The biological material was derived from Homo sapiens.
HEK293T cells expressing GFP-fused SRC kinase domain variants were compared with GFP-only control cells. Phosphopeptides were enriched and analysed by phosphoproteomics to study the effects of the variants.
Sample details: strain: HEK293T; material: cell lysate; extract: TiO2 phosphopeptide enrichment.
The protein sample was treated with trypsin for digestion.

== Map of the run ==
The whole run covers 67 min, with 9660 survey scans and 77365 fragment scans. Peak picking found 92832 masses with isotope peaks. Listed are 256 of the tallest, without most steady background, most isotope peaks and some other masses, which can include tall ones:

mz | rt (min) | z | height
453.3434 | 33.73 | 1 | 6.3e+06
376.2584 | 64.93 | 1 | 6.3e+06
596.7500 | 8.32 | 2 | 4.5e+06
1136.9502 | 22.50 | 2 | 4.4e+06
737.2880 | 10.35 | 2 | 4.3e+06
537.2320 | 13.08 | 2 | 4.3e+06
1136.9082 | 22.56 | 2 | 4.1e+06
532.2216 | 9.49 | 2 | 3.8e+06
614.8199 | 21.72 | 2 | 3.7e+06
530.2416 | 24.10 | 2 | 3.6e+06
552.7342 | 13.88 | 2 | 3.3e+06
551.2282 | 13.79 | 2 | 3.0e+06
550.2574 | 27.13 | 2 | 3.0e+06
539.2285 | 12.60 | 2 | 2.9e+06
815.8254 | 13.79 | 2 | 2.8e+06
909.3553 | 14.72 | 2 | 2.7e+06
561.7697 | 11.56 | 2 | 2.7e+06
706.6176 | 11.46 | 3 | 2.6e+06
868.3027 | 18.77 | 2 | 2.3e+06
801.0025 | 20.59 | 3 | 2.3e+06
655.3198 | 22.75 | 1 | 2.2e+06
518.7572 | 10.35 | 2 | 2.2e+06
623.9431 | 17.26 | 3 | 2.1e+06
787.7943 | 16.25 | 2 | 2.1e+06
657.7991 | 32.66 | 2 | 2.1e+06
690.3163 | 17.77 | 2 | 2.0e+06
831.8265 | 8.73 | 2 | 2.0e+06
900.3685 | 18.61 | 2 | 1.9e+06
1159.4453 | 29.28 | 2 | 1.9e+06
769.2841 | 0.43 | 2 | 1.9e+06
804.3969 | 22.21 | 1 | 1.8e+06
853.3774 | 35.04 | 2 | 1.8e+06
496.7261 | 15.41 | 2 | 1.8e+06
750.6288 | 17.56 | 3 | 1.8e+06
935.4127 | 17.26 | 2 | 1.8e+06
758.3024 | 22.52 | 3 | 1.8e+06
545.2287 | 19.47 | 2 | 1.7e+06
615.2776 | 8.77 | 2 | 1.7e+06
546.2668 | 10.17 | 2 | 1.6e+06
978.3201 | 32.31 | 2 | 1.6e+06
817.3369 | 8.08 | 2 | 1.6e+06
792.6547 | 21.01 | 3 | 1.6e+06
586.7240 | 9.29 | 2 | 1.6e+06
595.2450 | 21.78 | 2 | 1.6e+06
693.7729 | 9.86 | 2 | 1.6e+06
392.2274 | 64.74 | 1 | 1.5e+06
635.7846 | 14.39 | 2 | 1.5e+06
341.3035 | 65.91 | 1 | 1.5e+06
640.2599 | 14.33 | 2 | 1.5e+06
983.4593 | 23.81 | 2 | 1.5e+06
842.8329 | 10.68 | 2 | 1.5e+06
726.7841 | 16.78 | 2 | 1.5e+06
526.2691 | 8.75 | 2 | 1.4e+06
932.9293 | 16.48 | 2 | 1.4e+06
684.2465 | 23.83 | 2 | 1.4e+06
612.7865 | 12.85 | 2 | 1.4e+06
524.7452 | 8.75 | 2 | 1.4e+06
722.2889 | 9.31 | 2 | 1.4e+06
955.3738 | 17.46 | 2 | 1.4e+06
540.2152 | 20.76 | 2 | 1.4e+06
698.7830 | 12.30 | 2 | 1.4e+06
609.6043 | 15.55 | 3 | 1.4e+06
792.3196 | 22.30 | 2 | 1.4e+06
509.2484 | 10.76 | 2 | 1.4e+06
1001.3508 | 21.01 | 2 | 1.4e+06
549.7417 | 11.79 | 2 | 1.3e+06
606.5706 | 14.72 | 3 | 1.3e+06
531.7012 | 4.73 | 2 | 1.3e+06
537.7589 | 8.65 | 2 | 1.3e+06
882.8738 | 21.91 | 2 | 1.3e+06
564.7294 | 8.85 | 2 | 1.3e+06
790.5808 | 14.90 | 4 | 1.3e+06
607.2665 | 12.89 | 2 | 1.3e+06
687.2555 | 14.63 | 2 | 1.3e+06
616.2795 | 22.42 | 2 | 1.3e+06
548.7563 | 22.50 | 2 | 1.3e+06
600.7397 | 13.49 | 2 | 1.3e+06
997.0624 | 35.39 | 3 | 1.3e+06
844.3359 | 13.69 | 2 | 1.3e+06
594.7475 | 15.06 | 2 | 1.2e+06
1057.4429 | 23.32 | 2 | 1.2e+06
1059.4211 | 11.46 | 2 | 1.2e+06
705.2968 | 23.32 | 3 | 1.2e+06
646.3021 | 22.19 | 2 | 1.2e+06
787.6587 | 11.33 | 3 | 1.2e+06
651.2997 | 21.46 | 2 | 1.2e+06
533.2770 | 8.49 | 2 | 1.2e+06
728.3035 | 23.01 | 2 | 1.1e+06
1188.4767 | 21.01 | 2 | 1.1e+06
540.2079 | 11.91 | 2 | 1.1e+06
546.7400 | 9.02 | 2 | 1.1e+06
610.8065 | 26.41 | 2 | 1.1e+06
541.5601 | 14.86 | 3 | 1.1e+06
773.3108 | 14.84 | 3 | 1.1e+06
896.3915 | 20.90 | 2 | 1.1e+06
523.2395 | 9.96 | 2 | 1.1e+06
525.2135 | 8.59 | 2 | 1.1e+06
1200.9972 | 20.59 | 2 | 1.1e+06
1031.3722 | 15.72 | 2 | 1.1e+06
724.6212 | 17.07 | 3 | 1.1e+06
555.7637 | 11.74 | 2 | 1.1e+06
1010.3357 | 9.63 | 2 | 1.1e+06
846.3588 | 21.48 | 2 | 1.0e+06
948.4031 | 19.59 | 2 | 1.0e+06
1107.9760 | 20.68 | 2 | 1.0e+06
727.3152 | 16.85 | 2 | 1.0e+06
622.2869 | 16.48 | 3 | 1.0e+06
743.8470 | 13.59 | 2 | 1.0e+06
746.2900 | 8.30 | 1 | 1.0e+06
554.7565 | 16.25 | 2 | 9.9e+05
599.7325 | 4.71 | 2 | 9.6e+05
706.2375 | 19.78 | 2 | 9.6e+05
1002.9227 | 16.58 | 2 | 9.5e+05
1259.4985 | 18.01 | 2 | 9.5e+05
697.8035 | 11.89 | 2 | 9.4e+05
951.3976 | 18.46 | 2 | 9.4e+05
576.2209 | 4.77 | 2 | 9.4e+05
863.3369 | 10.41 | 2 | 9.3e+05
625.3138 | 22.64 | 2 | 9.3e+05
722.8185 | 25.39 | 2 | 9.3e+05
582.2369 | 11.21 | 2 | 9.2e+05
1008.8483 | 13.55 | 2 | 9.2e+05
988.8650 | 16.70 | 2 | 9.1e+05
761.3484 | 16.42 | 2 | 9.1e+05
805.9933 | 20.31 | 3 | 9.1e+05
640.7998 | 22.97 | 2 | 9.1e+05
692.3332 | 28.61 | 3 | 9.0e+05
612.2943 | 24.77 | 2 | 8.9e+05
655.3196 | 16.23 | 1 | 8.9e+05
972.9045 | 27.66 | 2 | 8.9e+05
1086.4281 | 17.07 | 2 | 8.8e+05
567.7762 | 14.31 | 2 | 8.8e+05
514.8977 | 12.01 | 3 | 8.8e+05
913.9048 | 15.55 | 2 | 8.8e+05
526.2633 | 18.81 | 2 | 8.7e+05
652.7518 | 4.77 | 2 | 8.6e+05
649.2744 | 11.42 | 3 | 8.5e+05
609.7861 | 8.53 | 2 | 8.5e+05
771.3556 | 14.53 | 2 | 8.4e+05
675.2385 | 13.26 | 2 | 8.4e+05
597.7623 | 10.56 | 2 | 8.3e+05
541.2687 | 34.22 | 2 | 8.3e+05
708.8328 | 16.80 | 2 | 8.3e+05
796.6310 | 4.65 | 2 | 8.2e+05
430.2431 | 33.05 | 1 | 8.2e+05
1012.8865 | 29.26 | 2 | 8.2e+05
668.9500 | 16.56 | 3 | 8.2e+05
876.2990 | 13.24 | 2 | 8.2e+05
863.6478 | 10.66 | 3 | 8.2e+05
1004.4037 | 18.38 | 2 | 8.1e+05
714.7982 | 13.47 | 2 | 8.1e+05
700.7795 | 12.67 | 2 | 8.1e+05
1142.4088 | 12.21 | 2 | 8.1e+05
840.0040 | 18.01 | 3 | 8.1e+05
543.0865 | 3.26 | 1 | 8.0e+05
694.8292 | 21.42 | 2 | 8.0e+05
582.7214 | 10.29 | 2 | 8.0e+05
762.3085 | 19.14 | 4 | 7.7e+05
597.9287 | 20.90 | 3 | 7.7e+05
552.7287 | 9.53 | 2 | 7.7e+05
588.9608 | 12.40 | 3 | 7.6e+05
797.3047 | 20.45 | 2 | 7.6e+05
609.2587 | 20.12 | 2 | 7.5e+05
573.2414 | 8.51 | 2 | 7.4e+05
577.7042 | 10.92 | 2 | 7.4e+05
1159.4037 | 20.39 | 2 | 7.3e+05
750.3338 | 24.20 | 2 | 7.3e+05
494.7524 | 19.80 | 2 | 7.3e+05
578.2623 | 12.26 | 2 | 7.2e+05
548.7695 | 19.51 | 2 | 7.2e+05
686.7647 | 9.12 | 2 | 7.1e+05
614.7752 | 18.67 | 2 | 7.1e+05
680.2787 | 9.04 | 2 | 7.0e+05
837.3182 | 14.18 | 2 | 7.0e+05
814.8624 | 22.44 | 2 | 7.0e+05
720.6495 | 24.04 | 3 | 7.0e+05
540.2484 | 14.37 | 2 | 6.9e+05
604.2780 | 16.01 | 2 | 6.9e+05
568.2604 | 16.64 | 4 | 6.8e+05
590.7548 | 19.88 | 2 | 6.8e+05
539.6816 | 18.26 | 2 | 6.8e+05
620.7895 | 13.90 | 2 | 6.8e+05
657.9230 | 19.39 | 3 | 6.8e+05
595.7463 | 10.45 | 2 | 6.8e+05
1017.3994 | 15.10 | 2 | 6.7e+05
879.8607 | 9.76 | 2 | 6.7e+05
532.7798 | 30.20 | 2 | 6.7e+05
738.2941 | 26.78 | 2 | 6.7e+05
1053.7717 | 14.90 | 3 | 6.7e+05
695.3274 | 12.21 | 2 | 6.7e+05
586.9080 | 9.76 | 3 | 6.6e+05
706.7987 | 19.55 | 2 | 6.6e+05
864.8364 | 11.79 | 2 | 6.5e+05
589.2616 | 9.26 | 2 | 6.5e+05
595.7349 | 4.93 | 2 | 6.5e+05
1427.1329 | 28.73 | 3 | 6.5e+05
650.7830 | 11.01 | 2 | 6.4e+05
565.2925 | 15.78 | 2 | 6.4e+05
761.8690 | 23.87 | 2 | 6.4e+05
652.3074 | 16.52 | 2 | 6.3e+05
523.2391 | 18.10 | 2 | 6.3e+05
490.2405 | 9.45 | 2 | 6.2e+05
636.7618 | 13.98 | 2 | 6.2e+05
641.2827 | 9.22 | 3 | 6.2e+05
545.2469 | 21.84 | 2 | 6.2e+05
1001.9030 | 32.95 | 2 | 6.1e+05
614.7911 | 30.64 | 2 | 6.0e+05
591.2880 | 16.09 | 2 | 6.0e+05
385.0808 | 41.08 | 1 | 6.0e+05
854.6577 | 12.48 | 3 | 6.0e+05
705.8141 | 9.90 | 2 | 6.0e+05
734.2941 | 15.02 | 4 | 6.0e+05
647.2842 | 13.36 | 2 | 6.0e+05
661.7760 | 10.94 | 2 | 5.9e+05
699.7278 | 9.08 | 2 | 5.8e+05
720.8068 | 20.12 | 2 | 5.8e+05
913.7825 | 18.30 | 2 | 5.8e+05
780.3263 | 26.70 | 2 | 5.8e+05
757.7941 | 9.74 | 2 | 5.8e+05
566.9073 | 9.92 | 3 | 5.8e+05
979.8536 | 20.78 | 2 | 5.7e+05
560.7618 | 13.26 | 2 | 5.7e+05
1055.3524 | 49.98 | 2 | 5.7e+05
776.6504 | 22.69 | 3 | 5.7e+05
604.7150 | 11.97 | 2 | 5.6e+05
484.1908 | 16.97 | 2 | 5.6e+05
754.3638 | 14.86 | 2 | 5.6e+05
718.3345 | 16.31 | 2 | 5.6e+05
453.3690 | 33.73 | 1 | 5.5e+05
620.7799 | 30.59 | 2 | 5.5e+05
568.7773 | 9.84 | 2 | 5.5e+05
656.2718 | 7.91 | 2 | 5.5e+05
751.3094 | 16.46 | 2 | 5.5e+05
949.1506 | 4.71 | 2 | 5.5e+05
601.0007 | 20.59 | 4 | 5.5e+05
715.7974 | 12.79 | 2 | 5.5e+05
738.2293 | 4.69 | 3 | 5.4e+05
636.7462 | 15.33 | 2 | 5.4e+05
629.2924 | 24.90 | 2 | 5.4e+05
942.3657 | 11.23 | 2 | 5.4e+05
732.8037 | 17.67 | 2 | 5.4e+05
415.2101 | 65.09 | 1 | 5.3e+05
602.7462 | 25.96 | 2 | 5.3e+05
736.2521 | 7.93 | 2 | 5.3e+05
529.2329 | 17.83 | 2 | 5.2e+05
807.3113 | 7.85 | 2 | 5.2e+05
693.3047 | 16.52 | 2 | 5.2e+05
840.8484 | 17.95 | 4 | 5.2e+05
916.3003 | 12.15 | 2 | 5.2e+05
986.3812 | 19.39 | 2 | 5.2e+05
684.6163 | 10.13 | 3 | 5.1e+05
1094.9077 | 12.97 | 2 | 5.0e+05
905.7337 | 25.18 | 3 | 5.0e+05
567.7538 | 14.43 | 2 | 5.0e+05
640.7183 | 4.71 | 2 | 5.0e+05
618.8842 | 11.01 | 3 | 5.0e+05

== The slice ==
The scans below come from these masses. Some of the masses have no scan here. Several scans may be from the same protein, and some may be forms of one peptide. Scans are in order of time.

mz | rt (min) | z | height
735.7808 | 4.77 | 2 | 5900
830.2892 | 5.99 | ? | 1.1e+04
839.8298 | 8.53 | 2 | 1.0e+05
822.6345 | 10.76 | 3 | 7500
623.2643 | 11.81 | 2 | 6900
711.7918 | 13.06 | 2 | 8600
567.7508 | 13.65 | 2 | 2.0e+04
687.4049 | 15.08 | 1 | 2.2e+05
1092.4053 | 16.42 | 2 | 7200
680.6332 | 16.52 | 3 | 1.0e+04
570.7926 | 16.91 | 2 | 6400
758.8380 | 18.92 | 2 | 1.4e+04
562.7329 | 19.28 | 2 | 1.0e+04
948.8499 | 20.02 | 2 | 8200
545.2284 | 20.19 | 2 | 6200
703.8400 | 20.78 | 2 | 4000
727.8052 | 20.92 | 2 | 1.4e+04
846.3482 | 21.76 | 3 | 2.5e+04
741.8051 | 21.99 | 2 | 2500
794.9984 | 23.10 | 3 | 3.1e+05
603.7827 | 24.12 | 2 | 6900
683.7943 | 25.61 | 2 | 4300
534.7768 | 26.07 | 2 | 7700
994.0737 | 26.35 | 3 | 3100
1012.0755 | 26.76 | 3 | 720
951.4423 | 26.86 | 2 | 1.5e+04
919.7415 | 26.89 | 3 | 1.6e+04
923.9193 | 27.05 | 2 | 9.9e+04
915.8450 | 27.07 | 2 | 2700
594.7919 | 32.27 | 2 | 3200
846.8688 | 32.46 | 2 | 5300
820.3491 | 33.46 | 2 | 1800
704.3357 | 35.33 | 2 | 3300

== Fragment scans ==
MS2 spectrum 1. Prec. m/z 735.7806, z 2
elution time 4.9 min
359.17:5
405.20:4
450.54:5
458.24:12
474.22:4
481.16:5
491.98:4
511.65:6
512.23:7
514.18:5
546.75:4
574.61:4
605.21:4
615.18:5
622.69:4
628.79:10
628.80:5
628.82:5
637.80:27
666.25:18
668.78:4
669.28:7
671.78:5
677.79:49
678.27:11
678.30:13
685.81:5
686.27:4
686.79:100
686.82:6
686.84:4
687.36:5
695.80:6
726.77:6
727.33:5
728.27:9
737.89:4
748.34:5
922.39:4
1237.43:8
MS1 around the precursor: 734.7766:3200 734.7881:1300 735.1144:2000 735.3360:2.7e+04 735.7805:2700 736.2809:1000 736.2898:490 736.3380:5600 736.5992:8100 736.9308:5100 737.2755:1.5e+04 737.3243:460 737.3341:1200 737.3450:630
Peptide: DSRVS(+79.97)TSS(+79.97)QESK - 30%; or DSRVS(+79.97)TS(+79.97)SQESK - 20%; or DSRVS(+79.97)T(+79.97)SSQESK - 20%; or DSRVS(+79.97)TSSQES(+79.97)K - 5%; or anything else - 25%
Protein: Zinc finger CCCH domain-containing protein 14 (ZC3H14, Q6PJT7), if the peptide is right
Labelled peaks for the leading candidate: 359.17 = b3 | 458.24 = b4 | 474.22 = y4-NH3 | 678.27 = y11^2 | 686.79 = precursor-H3PO4^2 | 726.77 = precursor-H2O^2 | 748.34 = y7-H3PO4 | 1237.43 = b10

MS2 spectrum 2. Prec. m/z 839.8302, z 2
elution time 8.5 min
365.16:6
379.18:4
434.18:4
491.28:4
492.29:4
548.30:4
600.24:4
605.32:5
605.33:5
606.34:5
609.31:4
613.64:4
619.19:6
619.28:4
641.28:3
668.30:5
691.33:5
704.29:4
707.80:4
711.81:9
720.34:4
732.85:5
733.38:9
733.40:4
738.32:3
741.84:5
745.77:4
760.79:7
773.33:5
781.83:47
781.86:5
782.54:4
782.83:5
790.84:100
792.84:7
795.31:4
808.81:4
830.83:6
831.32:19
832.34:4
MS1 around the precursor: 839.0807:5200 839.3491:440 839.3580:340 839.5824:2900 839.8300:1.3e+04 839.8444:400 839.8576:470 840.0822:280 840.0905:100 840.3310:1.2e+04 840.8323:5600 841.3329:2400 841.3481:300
Peptide: ASS(+79.97)HSS(+79.97)QTQGGGSVTK - 25%; or ASSHS(+79.97)S(+79.97)QTQGGGSVTK - 20%; or ASS(+79.97)HS(+79.97)SQTQGGGSVTK - 20%; or ASS(+79.97)HSSQT(+79.97)QGGGSVTK - 5%; or anything else - 30%
Protein: Prelamin-A/C (LMNA, P02545), if the peptide is right
Labelled peaks for the leading candidate: 365.16 = b4-H3PO4 | 491.28 = y5 | 548.30 = y6 | 605.32 = y7 | 711.81 = y14-H3PO4^2 | 733.38 = y8 | 760.79 = y14^2 | 790.84 = precursor-H3PO4^2

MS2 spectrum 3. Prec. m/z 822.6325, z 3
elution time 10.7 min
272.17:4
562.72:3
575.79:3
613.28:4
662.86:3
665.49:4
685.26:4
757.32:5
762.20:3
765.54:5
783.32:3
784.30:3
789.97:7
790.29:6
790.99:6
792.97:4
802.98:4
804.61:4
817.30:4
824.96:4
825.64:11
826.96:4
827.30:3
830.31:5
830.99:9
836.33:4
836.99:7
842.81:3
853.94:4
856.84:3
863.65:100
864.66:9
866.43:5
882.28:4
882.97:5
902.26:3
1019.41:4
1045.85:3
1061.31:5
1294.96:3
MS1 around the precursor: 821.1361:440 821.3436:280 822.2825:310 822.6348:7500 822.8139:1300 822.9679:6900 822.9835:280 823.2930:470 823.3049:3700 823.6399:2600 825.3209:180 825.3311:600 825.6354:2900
Peptide: DS(+79.97)GVDTC(+57.02)SSTTLNEEHSHS(+79.97)DK - 15%; or DS(+79.97)GVDTC(+57.02)SSTTLNEEHS(+79.97)HSDK - 10%; or DSGVDTC(+57.02)S(+79.97)STTLNEEHSHS(+79.97)DK - 5%; or DSGVDT(+79.97)C(+57.02)SSTTLNEEHSHS(+79.97)DK - 5%; or anything else - 65%
Protein: Regulating synaptic membrane exocytosis protein 2 (RIMS2, Q9UQ26), if the peptide is right
Labelled peaks for the leading candidate: 789.97 = precursor-H3PO4^3 | 790.29 = y6 | 902.26 = b8

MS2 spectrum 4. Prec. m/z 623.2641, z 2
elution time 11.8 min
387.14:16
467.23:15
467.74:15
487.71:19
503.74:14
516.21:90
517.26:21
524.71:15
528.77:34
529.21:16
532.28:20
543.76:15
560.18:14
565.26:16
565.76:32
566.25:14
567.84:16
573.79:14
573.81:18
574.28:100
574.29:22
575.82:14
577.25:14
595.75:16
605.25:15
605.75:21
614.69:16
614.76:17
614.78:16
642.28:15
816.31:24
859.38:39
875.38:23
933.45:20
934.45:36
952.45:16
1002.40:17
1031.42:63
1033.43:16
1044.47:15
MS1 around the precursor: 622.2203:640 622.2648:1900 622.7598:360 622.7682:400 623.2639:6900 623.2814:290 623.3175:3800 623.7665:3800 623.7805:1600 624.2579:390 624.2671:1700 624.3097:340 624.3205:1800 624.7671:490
Peptide: DVGDTC(+57.02)S(+79.97)VGKK - 90%; or DVGDT(+79.97)C(+57.02)SVGKK - 10%
Protein: Lysine-rich nucleolar protein 1 (KNOP1, Q1ED39)
Labelled peaks for the leading candidate: 387.14 = b4 | 467.23 = y9-H3PO4^2 | 487.71 = y8^2 | 516.21 = y9^2 | 565.76 = y10^2 | 574.28 = precursor-H3PO4^2 | 614.76 = precursor-NH3^2 | 816.31 = b8-H3PO4 | 859.38 = y7 | 933.45 = y9-H3PO4 | 1031.42 = y9

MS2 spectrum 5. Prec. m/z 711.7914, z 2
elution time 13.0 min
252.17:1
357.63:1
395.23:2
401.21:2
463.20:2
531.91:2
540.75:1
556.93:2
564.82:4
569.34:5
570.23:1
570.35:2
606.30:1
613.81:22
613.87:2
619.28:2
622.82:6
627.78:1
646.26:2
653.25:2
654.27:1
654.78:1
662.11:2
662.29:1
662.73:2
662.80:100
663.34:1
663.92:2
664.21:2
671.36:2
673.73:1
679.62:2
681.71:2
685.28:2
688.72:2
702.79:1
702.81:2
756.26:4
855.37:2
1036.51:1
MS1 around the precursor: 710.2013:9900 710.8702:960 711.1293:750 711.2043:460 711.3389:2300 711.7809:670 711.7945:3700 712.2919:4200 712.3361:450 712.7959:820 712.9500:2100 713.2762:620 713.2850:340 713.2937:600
Peptide: DREPHGYS(+79.97)PER - 80%; or anything else - 20%
Protein: Fibrosin-1-like protein (FBRSL1, Q9HCM7), if the peptide is right
Labelled peaks: 357.63 = y5-NH3^2 | 401.21 = y3 | 654.27 = y10^2 | 654.78 = y10^2 iso1 | 662.80 = precursor-H3PO4^2 | 702.79 = precursor-H2O^2 | 855.37 = b7

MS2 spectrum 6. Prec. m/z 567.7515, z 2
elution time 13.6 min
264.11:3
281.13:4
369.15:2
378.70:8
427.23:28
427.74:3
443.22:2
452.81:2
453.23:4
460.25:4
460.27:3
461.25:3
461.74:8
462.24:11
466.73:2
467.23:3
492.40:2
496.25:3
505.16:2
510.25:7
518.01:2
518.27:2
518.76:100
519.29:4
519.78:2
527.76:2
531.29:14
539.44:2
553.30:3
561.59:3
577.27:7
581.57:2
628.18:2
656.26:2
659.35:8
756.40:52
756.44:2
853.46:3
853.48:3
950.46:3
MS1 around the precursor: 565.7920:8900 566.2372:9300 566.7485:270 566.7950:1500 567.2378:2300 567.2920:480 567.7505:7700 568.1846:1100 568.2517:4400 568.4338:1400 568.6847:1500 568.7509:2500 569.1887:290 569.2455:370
Peptide: NS(+79.97)PPQAPSTR - 99%
Protein: Serine/threonine-protein kinase 11-interacting protein (STK11IP, Q8N1F8)
Labelled peaks: 281.13 = b3-H3PO4 | 378.70 = y7^2 | 427.23 = y8^2 | 443.22 = y4-NH3 | 460.25 = y4 | 461.74 = y9-H3PO4^2 | 518.76 = precursor-H3PO4^2 | 531.29 = y5 | 577.27 = b6-H3PO4 | 659.35 = y6 | 756.40 = y7 | 853.46 = y8

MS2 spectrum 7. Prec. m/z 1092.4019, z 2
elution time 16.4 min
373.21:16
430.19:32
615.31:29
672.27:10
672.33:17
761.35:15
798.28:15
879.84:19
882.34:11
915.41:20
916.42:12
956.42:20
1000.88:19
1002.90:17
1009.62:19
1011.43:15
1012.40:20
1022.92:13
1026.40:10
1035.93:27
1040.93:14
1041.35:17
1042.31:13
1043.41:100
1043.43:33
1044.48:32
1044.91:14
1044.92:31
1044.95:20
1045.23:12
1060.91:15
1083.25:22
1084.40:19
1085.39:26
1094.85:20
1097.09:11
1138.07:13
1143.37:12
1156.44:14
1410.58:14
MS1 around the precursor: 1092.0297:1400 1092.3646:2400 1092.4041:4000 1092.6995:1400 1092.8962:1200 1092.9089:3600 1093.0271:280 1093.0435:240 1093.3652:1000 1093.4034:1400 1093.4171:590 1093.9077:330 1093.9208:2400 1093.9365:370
Peptide: IDENS(+79.97)DKEM(+15.99)EVEES(+79.97)PEK - 90%
Protein: Formin-binding protein 4 (FNBP4, Q8N3X1)
Labelled peaks: 373.21 = y3 | 798.28 = y6 | 882.34 = b7 | 1026.40 = y8 | 1043.41 = precursor-H3PO4^2

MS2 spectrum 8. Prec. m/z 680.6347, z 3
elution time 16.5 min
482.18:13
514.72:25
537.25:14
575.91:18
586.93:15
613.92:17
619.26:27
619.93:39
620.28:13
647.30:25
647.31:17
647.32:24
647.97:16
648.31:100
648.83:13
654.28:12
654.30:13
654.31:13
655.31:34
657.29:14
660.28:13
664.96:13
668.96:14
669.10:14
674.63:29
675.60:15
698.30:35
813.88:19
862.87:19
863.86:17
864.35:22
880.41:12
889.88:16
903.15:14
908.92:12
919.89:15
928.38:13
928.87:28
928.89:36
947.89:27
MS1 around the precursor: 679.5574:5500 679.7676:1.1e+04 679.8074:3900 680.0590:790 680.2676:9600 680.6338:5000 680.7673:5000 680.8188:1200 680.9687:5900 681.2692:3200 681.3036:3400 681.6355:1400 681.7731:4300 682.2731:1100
Peptide: ALMTSHGSVEGRS(+79.97)PSSNDK - 50%; or anything else - 50%
Protein: Protein ECT2 (ECT2, Q9H8V3), if the peptide is right
Labelled peaks: 619.26 = y11-H2O^2 | 647.30 = y6 | 647.97 = precursor-H3PO4^3 | 648.31 = b13-H3PO4^2 | 674.63 = precursor-H2O^3 | 813.88 = y16-H3PO4^2 | 862.87 = y16^2 | 889.88 = b17^2 | 928.38 = y17^2 | 928.87 = y17^2 iso1

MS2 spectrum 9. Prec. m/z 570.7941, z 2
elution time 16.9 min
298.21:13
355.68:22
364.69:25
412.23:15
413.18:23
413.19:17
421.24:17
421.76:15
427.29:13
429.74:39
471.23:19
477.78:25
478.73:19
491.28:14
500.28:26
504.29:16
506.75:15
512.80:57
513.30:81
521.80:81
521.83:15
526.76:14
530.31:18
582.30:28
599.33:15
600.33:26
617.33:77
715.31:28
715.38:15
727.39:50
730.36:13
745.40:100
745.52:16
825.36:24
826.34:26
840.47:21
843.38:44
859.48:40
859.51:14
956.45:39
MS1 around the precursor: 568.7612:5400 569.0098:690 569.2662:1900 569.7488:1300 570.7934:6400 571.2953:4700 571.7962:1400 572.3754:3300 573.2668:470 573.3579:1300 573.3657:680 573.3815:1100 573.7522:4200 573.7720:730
Peptide: ALLQSSAS(+79.97)RK - 60%; or ALLQSS(+79.97)ASRK - 35%
Protein: Proliferation-associated protein 2G4 (PA2G4, Q9UQ80)
Labelled peaks for the leading candidate: 298.21 = b3 | 413.18 = y7-H2O^2 | 429.74 = y8-H3PO4^2 | 478.73 = y8^2 | 513.30 = b5 | 521.80 = precursor-H3PO4^2 | 526.76 = y9-NH3^2 | 530.31 = y5-H3PO4 | 600.33 = b6 | 617.33 = y6-H3PO4 | 715.31 = y6 | 745.40 = y7-H3PO4 | 825.36 = y7-H2O | 826.34 = y7-NH3 | 843.38 = y7 | 956.45 = y8

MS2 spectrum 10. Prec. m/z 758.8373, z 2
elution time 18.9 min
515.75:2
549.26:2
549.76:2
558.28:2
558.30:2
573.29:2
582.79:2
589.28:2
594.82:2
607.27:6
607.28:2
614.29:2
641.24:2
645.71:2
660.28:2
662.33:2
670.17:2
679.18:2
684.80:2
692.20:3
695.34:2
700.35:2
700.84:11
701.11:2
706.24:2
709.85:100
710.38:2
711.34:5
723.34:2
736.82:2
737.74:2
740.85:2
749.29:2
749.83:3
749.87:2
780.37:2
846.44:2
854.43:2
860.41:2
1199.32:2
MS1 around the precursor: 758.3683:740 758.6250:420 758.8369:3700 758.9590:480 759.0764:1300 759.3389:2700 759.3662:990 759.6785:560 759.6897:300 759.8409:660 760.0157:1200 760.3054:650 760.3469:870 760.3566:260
Peptide: TSDLRDEAS(+79.97)SVTR - 30%; or TSDLRDEASS(+79.97)VTR - 20%; or TSDLRDEASSVT(+79.97)R - 5%; or anything else - 45%
Protein: Zinc finger CCCH domain-containing protein 18 (ZC3H18, Q86VM9), if the peptide is right
Labelled peaks for the leading candidate: 558.30 = y10-H3PO4^2 | 573.29 = b5 | 607.28 = y10^2 | 709.85 = precursor-H3PO4^2 | 749.83 = precursor-H2O^2

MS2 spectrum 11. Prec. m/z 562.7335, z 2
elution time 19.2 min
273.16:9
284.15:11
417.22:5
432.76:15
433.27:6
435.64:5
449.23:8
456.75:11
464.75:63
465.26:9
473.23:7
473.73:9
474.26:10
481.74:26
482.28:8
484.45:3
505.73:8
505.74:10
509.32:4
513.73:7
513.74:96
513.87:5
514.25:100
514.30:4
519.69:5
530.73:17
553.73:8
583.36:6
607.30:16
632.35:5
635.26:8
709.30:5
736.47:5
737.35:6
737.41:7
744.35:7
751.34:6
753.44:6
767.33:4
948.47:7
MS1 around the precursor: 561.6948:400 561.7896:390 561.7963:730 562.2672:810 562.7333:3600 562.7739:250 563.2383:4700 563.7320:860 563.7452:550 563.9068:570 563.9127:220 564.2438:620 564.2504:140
Peptide: no confident match

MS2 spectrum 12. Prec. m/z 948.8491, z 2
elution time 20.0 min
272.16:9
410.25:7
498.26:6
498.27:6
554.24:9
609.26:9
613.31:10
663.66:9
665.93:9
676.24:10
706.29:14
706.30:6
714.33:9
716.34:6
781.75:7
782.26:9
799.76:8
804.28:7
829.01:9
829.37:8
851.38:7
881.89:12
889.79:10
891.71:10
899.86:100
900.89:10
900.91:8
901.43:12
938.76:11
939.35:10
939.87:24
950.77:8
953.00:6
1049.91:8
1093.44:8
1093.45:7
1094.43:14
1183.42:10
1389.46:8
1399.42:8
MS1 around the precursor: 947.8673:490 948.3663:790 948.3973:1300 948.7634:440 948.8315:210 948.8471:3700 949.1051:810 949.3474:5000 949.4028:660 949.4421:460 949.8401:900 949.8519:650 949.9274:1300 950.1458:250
Peptide: RAS(+79.97)IS(+79.97)EPS(+79.97)DTDPEPR - 45%; or anything else - 55%
Protein: Serine/threonine-protein kinase 11-interacting protein (STK11IP, Q8N1F8), if the peptide is right
Labelled peaks: 410.25 = b4-H3PO4 | 498.27 = y4 | 706.30 = b6-H3PO4 | 714.33 = y6 | 804.28 = b6 | 829.37 = y7 | 899.86 = precursor-H3PO4^2 | 1093.44 = y9 | 1389.46 = y11 | 1399.42 = b11

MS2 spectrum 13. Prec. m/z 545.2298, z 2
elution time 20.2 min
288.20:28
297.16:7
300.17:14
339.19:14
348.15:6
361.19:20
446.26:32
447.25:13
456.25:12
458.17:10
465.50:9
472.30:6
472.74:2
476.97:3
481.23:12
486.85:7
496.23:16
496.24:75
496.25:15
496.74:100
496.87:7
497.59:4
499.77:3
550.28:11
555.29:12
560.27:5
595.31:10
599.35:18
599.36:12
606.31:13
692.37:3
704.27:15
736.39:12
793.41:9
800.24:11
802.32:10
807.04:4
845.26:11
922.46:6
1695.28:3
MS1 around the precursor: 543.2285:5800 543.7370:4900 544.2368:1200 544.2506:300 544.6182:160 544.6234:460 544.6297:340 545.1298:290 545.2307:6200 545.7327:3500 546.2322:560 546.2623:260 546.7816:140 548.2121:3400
Peptide: S(+79.97)ETPPHWR - 99%
Protein: Peptidyl-prolyl cis-trans isomerase G (PPIG, Q13427)
Labelled peaks: 361.19 = y2 | 458.17 = b7^2 | 481.23 = y3-NH3 | 496.24 = precursor-H3PO4^2 | 595.31 = y4 | 692.37 = y5 | 793.41 = y6 | 922.46 = y7

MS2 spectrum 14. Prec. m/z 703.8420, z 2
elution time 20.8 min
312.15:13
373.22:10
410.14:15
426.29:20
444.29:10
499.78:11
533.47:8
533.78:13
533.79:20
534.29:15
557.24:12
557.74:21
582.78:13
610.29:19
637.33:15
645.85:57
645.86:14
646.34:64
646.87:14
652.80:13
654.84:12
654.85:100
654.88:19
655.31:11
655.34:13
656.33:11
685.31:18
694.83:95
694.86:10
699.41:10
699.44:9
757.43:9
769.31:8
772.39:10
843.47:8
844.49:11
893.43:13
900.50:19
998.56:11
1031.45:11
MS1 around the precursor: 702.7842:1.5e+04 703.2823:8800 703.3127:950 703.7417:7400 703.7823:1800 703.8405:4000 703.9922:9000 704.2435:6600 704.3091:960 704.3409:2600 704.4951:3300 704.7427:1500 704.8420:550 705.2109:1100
Peptide: EIS(+79.97)PGSGPGEIRK - 90%
Protein: Band 4.1-like protein 2 (EPB41L2, O43491)
Labelled peaks: 312.15 = b3-H3PO4 | 410.14 = b3 | 533.78 = y11-H3PO4^2 | 534.29 = y11-H3PO4^2 iso1 | 582.78 = y11^2 | 610.29 = b7-H3PO4 | 654.85 = precursor-H3PO4^2 | 694.83 = precursor-H2O^2 | 699.41 = y6 | 843.47 = y8 | 900.50 = y9

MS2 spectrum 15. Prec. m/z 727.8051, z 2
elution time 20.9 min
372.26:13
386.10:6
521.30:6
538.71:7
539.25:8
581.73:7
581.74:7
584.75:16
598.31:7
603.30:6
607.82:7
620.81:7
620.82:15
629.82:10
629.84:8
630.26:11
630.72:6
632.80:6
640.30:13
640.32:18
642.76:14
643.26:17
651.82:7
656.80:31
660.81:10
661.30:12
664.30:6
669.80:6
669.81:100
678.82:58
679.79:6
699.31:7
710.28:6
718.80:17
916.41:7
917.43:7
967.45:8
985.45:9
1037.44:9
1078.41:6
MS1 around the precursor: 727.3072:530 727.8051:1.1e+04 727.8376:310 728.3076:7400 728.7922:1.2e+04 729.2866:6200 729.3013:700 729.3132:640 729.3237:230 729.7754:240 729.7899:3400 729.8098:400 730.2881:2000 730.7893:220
Peptide: GLNSS(+79.97)FETS(+79.97)PKK - 65%; or GLNS(+79.97)SFETS(+79.97)PKK - 30%
Protein: Serine/threonine-protein kinase VRK3 (VRK3, Q8IV63)
Labelled peaks for the leading candidate: 372.26 = y3 | 539.25 = y4 | 640.30 = y5 | 642.76 = y10^2 | 643.26 = y10^2 iso1 | 678.82 = precursor-H3PO4^2 | 718.80 = precursor-H2O^2 | 916.41 = y7 | 985.45 = y8-H3PO4

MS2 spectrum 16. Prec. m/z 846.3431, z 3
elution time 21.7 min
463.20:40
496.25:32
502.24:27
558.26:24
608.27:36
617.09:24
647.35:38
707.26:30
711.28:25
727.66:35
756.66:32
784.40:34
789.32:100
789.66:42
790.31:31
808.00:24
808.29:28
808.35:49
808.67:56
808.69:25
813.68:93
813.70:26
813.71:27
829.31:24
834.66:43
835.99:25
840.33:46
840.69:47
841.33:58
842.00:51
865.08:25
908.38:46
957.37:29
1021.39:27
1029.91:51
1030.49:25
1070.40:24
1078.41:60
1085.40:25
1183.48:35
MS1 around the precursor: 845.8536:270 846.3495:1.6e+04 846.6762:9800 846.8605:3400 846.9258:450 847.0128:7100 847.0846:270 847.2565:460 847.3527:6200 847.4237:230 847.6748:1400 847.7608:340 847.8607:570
Peptide: NGPLNESQEDEEDS(+79.97)EHGTSLNR - 40%; or NGPLNES(+79.97)QEDEEDSEHGTSLNR - 20%; or anything else - 40%
Protein: Serine/threonine-protein kinase TAO3 (TAOK3, Q9H2K8), if the peptide is right
Labelled peaks for the leading candidate: 496.25 = b5 | 608.27 = b6-NH3 | 647.35 = y6 | 784.40 = y7 | 789.32 = y20^3 | 813.68 = precursor-H3PO4^3 | 840.33 = precursor-H2O^3 | 1021.39 = y17^2 | 1078.41 = y18^2 | 1183.48 = y20^2

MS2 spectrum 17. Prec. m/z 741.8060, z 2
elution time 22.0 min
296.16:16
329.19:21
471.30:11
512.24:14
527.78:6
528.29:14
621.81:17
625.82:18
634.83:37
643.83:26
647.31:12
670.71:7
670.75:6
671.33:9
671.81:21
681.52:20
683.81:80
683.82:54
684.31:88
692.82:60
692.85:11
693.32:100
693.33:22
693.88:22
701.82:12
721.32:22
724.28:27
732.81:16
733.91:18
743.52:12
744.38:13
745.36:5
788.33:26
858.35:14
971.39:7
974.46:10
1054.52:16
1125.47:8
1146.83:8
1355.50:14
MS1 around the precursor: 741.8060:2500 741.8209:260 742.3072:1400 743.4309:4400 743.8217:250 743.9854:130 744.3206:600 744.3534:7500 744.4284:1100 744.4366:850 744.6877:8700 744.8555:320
Peptide: RGLNSS(+79.97)FETS(+79.97)PK - 65%; or RGLNSS(+79.97)FET(+79.97)SPK - 15%; or RGLNS(+79.97)SFETS(+79.97)PK - 5%; or anything else - 15%
Protein: Serine/threonine-protein kinase VRK3 (VRK3, Q8IV63)
Labelled peaks for the leading candidate: 528.29 = b5 | 692.82 = precursor-H3PO4^2 | 693.32 = precursor-H3PO4^2 iso1 | 732.81 = precursor-H2O^2 | 744.38 = b7-H3PO4 | 788.33 = y6 | 971.39 = b8 | 974.46 = b9-H3PO4

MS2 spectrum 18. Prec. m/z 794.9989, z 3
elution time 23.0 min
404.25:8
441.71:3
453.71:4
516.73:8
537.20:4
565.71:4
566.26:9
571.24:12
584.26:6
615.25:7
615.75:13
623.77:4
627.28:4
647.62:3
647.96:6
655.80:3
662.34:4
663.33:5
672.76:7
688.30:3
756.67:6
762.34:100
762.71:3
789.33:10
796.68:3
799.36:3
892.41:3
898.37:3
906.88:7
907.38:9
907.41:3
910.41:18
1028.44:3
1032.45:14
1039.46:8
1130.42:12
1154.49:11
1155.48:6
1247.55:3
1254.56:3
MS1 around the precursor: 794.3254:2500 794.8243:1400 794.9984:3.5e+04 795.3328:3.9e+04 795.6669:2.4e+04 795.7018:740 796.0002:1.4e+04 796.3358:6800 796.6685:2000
Peptide: no reliable match

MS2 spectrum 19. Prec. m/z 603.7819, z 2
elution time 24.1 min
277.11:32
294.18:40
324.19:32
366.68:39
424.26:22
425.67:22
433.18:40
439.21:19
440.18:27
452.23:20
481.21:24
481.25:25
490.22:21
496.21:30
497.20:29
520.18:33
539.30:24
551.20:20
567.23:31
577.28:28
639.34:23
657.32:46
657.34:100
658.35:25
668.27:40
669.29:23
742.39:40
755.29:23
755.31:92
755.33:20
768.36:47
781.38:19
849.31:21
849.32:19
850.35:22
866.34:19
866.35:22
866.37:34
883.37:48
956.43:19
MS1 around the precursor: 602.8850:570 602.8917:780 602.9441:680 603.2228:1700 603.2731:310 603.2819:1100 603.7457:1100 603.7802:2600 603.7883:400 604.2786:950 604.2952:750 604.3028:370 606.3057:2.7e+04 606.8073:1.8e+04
Peptide: (-17.03)-QVLQSTQS(+79.97)PR - 90%
Protein: PALM2-AKAP2 fusion protein (PALM2AKAP2, Q9Y2D5)
Labelled peaks: 324.19 = b3 | 433.18 = y7-H2O^2 | 490.22 = y8-NH3^2 | 567.23 = y4 | 657.34 = y6-H3PO4 | 668.27 = y5 | 755.31 = y6 | 866.34 = y7-NH3 | 883.37 = y7

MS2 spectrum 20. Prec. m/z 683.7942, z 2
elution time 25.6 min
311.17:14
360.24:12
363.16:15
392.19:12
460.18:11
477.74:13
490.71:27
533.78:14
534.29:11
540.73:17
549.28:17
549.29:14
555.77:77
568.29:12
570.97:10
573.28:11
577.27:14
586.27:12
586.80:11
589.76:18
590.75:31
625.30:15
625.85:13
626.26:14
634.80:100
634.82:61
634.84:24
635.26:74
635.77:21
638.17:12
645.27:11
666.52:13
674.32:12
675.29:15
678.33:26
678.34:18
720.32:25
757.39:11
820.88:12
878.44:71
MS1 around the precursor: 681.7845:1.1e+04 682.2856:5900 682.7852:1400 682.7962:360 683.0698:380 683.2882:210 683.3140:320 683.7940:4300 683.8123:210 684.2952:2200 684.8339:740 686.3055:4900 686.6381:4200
Peptide: SAS(+79.97)YSLESTDVK - 60%; or S(+79.97)ASYSLESTDVK - 30%
Protein: GRB2-associated and regulator of MAPK protein 1 (GAREM1, Q9H706)
Labelled peaks for the leading candidate: 549.29 = y5 | 555.77 = y10-H3PO4^2 | 634.80 = precursor-H3PO4^2 | 678.33 = y6 | 720.32 = b7-H3PO4 | 878.44 = y8

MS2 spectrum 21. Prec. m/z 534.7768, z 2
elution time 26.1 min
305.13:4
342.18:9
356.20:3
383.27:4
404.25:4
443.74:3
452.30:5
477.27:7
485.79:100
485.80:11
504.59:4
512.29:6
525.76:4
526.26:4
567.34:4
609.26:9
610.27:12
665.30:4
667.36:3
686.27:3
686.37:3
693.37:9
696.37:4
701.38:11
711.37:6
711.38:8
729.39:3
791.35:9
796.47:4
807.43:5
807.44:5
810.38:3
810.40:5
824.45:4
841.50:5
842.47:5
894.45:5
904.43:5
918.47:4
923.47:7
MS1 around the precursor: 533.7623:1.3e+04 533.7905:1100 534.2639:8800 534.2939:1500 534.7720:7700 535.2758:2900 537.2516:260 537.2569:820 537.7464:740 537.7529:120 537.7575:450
Peptide: IRLS(+79.97)DGSLK - 99%
Protein: General transcription factor 3C polypeptide 2 (GTF3C2, Q8WUA4)
Labelled peaks: 356.20 = b7-H3PO4^2 | 383.27 = b3 | 404.25 = y4 | 452.30 = b4-H3PO4 | 485.79 = precursor-H3PO4^2 | 525.76 = precursor-H2O^2 | 526.26 = precursor-NH3^2 | 665.30 = b5 | 686.27 = y6 | 701.38 = y7-H3PO4 | 711.38 = b7-H3PO4 | 791.35 = b7-H2O | 824.45 = b8-H3PO4 | 904.43 = b8-H2O

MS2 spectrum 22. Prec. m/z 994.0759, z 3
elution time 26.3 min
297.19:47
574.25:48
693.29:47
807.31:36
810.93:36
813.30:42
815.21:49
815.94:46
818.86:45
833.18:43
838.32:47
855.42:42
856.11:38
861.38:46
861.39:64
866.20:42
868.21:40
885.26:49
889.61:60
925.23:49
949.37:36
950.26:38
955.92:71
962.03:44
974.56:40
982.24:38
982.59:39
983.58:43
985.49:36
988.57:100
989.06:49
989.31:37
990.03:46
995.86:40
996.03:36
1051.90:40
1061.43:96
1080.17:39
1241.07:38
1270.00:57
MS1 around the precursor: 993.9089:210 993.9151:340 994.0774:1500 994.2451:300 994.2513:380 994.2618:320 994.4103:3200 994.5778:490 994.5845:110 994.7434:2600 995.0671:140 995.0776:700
Peptide: not identified

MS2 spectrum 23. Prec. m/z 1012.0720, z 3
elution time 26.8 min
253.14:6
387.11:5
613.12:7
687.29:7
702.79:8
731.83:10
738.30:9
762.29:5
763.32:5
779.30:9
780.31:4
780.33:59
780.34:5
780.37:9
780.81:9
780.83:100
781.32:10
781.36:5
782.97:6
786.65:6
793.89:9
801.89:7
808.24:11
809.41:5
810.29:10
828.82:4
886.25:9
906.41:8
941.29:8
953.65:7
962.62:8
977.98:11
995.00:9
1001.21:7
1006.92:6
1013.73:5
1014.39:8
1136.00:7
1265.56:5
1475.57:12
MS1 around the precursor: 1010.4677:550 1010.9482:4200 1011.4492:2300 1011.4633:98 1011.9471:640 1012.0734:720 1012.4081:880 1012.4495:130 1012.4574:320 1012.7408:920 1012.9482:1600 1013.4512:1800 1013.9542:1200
Peptide: MDDQRC(+57.02)PLDDGQAGAAEAT(+79.97)AAPT(+79.97)LEDR - 45%; or anything else - 55%
Protein: G-protein-signaling modulator 1 (GPSM1, Q86YR5), if the peptide is right
Labelled peaks: 702.79 = y12^2 | 738.30 = y13^2 | 780.31 = b14^2 | 1475.57 = y13

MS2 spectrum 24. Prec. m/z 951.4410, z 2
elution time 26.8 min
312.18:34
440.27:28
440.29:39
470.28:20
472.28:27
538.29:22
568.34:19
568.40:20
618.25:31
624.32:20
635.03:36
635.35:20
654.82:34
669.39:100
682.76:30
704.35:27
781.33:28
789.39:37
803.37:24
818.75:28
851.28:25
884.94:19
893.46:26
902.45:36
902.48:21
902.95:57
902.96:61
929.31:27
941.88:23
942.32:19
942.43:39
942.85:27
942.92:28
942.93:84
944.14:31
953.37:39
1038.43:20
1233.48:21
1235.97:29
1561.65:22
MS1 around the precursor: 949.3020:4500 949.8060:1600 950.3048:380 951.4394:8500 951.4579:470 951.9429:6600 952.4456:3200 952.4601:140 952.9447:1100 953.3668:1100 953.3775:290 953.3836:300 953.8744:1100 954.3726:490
Peptide: NILVQTPESES(+79.97)PQSHR - 80%; or NILVQTPES(+79.97)ESPQSHR - 10%
Protein: E3 ubiquitin-protein ligase TRIM9 (TRIM9, Q9C026)
Labelled peaks for the leading candidate: 312.18 = y2 | 440.29 = b4 | 568.34 = b5 | 624.32 = y5 | 669.39 = b6 | 781.33 = y13^2 | 902.45 = precursor-H3PO4^2 | 902.95 = precursor-H3PO4^2 iso1 | 942.43 = precursor-H2O^2 | 942.93 = precursor-NH3^2 | 1233.48 = y10 | 1561.65 = y13

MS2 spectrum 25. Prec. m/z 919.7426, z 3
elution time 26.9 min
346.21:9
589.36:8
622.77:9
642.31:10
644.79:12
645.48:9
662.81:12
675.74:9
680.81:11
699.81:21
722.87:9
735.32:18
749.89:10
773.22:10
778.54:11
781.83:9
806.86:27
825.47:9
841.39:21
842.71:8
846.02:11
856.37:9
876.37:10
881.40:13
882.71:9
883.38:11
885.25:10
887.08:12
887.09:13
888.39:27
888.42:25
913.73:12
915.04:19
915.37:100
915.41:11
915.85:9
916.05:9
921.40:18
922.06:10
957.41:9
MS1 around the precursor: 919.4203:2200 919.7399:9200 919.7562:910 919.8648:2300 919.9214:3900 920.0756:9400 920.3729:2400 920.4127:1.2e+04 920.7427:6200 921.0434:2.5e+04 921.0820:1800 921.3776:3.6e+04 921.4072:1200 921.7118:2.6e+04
Peptide: unknown

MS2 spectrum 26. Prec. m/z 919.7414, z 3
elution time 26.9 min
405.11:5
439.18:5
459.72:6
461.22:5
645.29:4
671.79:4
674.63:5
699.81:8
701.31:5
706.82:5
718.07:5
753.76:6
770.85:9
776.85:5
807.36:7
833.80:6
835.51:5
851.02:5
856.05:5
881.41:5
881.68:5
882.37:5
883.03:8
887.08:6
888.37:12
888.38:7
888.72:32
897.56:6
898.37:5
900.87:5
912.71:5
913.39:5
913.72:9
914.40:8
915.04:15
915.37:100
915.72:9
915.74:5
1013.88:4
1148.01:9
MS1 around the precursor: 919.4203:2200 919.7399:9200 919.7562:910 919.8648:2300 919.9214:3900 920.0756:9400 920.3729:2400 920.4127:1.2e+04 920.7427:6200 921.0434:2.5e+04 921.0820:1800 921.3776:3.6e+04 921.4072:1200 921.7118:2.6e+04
Peptide: no peptide assigned

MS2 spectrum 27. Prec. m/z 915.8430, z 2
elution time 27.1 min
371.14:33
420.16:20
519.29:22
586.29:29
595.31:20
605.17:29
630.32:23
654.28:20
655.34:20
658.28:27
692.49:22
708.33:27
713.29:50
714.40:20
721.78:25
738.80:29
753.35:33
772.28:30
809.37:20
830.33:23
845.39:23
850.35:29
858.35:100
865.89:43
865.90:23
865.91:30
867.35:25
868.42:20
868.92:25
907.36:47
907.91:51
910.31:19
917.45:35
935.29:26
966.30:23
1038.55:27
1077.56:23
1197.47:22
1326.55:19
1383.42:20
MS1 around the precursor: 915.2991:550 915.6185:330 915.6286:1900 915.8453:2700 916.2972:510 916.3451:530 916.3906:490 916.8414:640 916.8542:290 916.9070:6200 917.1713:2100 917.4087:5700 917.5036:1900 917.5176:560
Peptide: EQMMNSSIS(+79.97)S(+79.97)GSGSLR - 20%; or EQMMNS(+79.97)SIS(+79.97)SGSGSLR - 15%; or EQMMNS(+79.97)SISS(+79.97)GSGSLR - 10%; or EQMMNSS(+79.97)ISS(+79.97)GSGSLR - 10%; or anything else - 45%
Protein: Isoform 2 of Disks large homolog 1 (DLG1, Q12959-2) (or a close relative), if the peptide is right
Labelled peaks for the leading candidate: 371.14 = b3-H2O | 519.29 = y5 | 721.78 = y13^2 | 910.31 = y8 | 1197.47 = y11

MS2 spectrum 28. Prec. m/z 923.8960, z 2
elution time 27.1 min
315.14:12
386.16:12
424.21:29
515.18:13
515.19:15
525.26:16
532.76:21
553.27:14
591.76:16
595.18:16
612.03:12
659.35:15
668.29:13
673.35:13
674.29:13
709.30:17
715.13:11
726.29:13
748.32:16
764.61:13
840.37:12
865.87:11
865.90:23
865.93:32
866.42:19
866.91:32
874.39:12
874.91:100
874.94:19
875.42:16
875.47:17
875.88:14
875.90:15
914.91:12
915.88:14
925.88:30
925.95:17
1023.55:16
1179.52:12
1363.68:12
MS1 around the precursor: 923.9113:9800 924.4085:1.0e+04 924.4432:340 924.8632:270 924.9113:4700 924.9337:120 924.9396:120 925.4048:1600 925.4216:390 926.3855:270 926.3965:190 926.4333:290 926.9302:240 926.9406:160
Peptide: (-17.03)-QQIAEDPELTHSS(+79.97)SNK - 30%; or (-17.03)-QQIAEDPELTHSSS(+79.97)NK - 30%; or (-17.03)-QQIAEDPELTHS(+79.97)SSNK - 20%; or (-17.03)-QQIAEDPELT(+79.97)HSSSNK - 10%
Protein: Ras-related protein Rab-23 (RAB23, Q9ULC3)
Labelled peaks for the leading candidate: 424.21 = b4 | 515.19 = y4 | 553.27 = b5 | 668.29 = b6 | 748.32 = b7-NH3 | 874.91 = precursor-H3PO4^2 | 914.91 = precursor-H2O^2 | 1179.52 = y10

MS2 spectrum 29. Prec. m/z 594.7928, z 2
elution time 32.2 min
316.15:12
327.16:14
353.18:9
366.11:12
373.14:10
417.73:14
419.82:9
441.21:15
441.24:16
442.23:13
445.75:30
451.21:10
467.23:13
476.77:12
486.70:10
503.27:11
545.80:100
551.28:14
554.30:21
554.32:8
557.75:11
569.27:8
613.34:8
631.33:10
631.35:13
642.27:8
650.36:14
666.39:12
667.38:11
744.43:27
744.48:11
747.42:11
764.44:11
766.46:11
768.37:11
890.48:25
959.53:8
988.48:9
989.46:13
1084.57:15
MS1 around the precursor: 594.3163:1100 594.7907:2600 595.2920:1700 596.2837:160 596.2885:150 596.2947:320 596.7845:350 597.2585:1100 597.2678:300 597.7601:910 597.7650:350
Peptide: SLGS(+79.97)PLLHER - 99%
Protein: TRAF family member-associated NF-kappa-B activator (TANK, Q92844)
Labelled peaks: 327.16 = b4-H3PO4 | 441.21 = y3 | 445.75 = y8-H3PO4^2 | 545.80 = precursor-H3PO4^2 | 551.28 = y9^2 | 554.30 = y4 | 650.36 = y5-NH3 | 667.38 = y5 | 747.42 = y6-NH3 | 764.44 = y6 | 890.48 = y8-H3PO4 | 988.48 = y8

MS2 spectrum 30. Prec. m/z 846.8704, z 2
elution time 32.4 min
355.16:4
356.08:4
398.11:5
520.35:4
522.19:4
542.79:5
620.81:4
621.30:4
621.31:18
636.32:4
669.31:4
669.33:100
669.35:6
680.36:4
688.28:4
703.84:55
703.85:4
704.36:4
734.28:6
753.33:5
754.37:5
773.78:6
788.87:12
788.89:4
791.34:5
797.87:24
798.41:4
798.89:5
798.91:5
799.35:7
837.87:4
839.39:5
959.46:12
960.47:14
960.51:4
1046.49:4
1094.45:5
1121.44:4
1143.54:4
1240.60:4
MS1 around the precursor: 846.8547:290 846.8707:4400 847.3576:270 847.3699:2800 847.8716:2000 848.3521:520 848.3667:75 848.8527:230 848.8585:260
Peptide: STS(+79.97)PPPSPEVWADSR - 95%
Protein: Dematin (DMTN, Q08495)
Labelled peaks: 355.16 = b4-H3PO4 | 356.08 = b3 | 620.81 = y11^2 | 669.33 = y12^2 | 703.84 = y13-H3PO4^2 | 734.28 = b7 | 754.37 = y14-H3PO4^2 | 797.87 = precursor-H3PO4^2 | 837.87 = precursor-H2O^2 | 959.46 = y8 | 960.47 = y8 iso1 | 1046.49 = y9 | 1143.54 = y10 | 1240.60 = y11

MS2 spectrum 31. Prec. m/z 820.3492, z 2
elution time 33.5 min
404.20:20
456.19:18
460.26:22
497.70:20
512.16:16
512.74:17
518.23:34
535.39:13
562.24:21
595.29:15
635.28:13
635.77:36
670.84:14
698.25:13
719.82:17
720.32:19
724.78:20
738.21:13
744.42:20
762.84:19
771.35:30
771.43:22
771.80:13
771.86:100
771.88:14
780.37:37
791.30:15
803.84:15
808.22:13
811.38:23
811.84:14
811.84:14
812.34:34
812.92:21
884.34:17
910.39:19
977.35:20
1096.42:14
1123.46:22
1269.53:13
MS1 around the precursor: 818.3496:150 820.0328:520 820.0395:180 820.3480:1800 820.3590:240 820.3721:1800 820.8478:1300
Peptide: DSPAFPDS(+79.97)PWRER - 90%
Protein: Inner centromere protein (INCENP, Q9NQS7)
Labelled peaks: 460.26 = y3 | 518.23 = b5 | 635.28 = y9^2 | 724.78 = b12-NH3^2 | 762.84 = y12^2 | 771.35 = precursor-H3PO4^2 | 811.84 = precursor-NH3^2 | 910.39 = y6 | 1269.53 = y9

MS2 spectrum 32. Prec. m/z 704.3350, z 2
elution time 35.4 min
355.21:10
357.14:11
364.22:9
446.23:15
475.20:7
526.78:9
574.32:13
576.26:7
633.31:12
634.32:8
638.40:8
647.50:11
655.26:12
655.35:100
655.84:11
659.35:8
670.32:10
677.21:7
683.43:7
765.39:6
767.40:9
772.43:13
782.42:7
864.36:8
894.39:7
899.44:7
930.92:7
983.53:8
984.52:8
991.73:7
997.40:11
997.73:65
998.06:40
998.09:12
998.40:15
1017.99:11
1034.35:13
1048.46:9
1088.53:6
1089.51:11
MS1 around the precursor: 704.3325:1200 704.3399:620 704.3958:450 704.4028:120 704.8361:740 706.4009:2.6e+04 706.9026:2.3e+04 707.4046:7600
Peptide: SGIS(+79.97)PNLNVVDGR - 98%
Protein: Spindle assembly abnormal protein 6 homolog (SASS6, Q6UVJ0)
Labelled peaks: 446.23 = y4 | 526.78 = y10-H3PO4^2 | 655.35 = precursor-H3PO4^2 | 659.35 = y6 | 765.39 = b8-H3PO4 | 772.43 = y7 | 983.53 = y9

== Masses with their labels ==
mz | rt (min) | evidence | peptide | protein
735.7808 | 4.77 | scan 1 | DSRVS(+79.97)TSS(+79.97)QESK (only a guess) | ZC3H14, if the peptide is right
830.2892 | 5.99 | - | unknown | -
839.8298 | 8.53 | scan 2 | ASS(+79.97)HSS(+79.97)QTQGGGSVTK (only a guess) | LMNA, if the peptide is right
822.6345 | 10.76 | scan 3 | DS(+79.97)GVDTC(+57.02)SSTTLNEEHSHS(+79.97)DK (only a guess) | RIMS2, if the peptide is right
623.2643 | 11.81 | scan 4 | DVGDTC(+57.02)S(+79.97)VGKK (site uncertain) | KNOP1
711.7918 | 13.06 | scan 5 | DREPHGYS(+79.97)PER (uncertain) | FBRSL1, if the peptide is right
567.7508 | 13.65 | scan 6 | NS(+79.97)PPQAPSTR | STK11IP
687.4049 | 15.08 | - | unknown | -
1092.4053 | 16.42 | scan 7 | IDENS(+79.97)DKEM(+15.99)EVEES(+79.97)PEK | FNBP4
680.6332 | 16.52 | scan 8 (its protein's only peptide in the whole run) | ALMTSHGSVEGRS(+79.97)PSSNDK (uncertain) | ECT2, if the peptide is right (rests on one peptide)
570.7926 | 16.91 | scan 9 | ALLQSSAS(+79.97)RK (site uncertain) | PA2G4
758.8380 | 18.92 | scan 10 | TSDLRDEAS(+79.97)SVTR (only a guess) | ZC3H18, if the peptide is right
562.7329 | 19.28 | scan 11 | unknown | -
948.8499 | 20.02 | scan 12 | RAS(+79.97)IS(+79.97)EPS(+79.97)DTDPEPR (only a guess) | STK11IP, if the peptide is right
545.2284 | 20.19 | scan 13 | S(+79.97)ETPPHWR | PPIG
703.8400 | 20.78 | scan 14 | EIS(+79.97)PGSGPGEIRK | EPB41L2
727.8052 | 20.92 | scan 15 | GLNSS(+79.97)FETS(+79.97)PKK (site uncertain) | VRK3
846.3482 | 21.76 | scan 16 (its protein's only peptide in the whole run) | NGPLNESQEDEEDS(+79.97)EHGTSLNR (only a guess) | TAOK3, if the peptide is right (rests on one peptide)
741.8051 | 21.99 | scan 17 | RGLNSS(+79.97)FETS(+79.97)PK (site uncertain) | VRK3
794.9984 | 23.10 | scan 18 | unknown | -
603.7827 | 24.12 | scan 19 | (-17.03)-QVLQSTQS(+79.97)PR | PALM2AKAP2
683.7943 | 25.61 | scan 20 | SAS(+79.97)YSLESTDVK (site uncertain) | GAREM1
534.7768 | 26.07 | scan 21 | IRLS(+79.97)DGSLK | GTF3C2
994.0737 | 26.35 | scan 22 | unknown | -
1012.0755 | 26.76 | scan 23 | MDDQRC(+57.02)PLDDGQAGAAEAT(+79.97)AAPT(+79.97)LEDR (only a guess) | GPSM1, if the peptide is right
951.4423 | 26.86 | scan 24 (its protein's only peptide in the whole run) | NILVQTPESES(+79.97)PQSHR (site uncertain) | TRIM9 (rests on one peptide)
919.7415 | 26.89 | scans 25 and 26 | unknown | -
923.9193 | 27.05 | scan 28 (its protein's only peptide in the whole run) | (-17.03)-QQIAEDPELTHSS(+79.97)SNK (site uncertain) | RAB23 (rests on one peptide)
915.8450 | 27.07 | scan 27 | EQMMNSSIS(+79.97)S(+79.97)GSGSLR (only a guess) | DLG1 (or a close relative), if the peptide is right
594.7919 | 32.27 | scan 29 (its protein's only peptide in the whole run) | SLGS(+79.97)PLLHER | TANK (rests on one peptide)
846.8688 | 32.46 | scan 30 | STS(+79.97)PPPSPEVWADSR | DMTN
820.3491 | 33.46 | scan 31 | DSPAFPDS(+79.97)PWRER | INCENP
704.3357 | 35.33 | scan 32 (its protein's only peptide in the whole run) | SGIS(+79.97)PNLNVVDGR | SASS6 (rests on one peptide)

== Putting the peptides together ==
- Scans 15 and 17: 2 peptides of Serine/threonine-protein kinase VRK3 (VRK3, Q8IV63). These scans cover residues 50-62 of its 474 residues.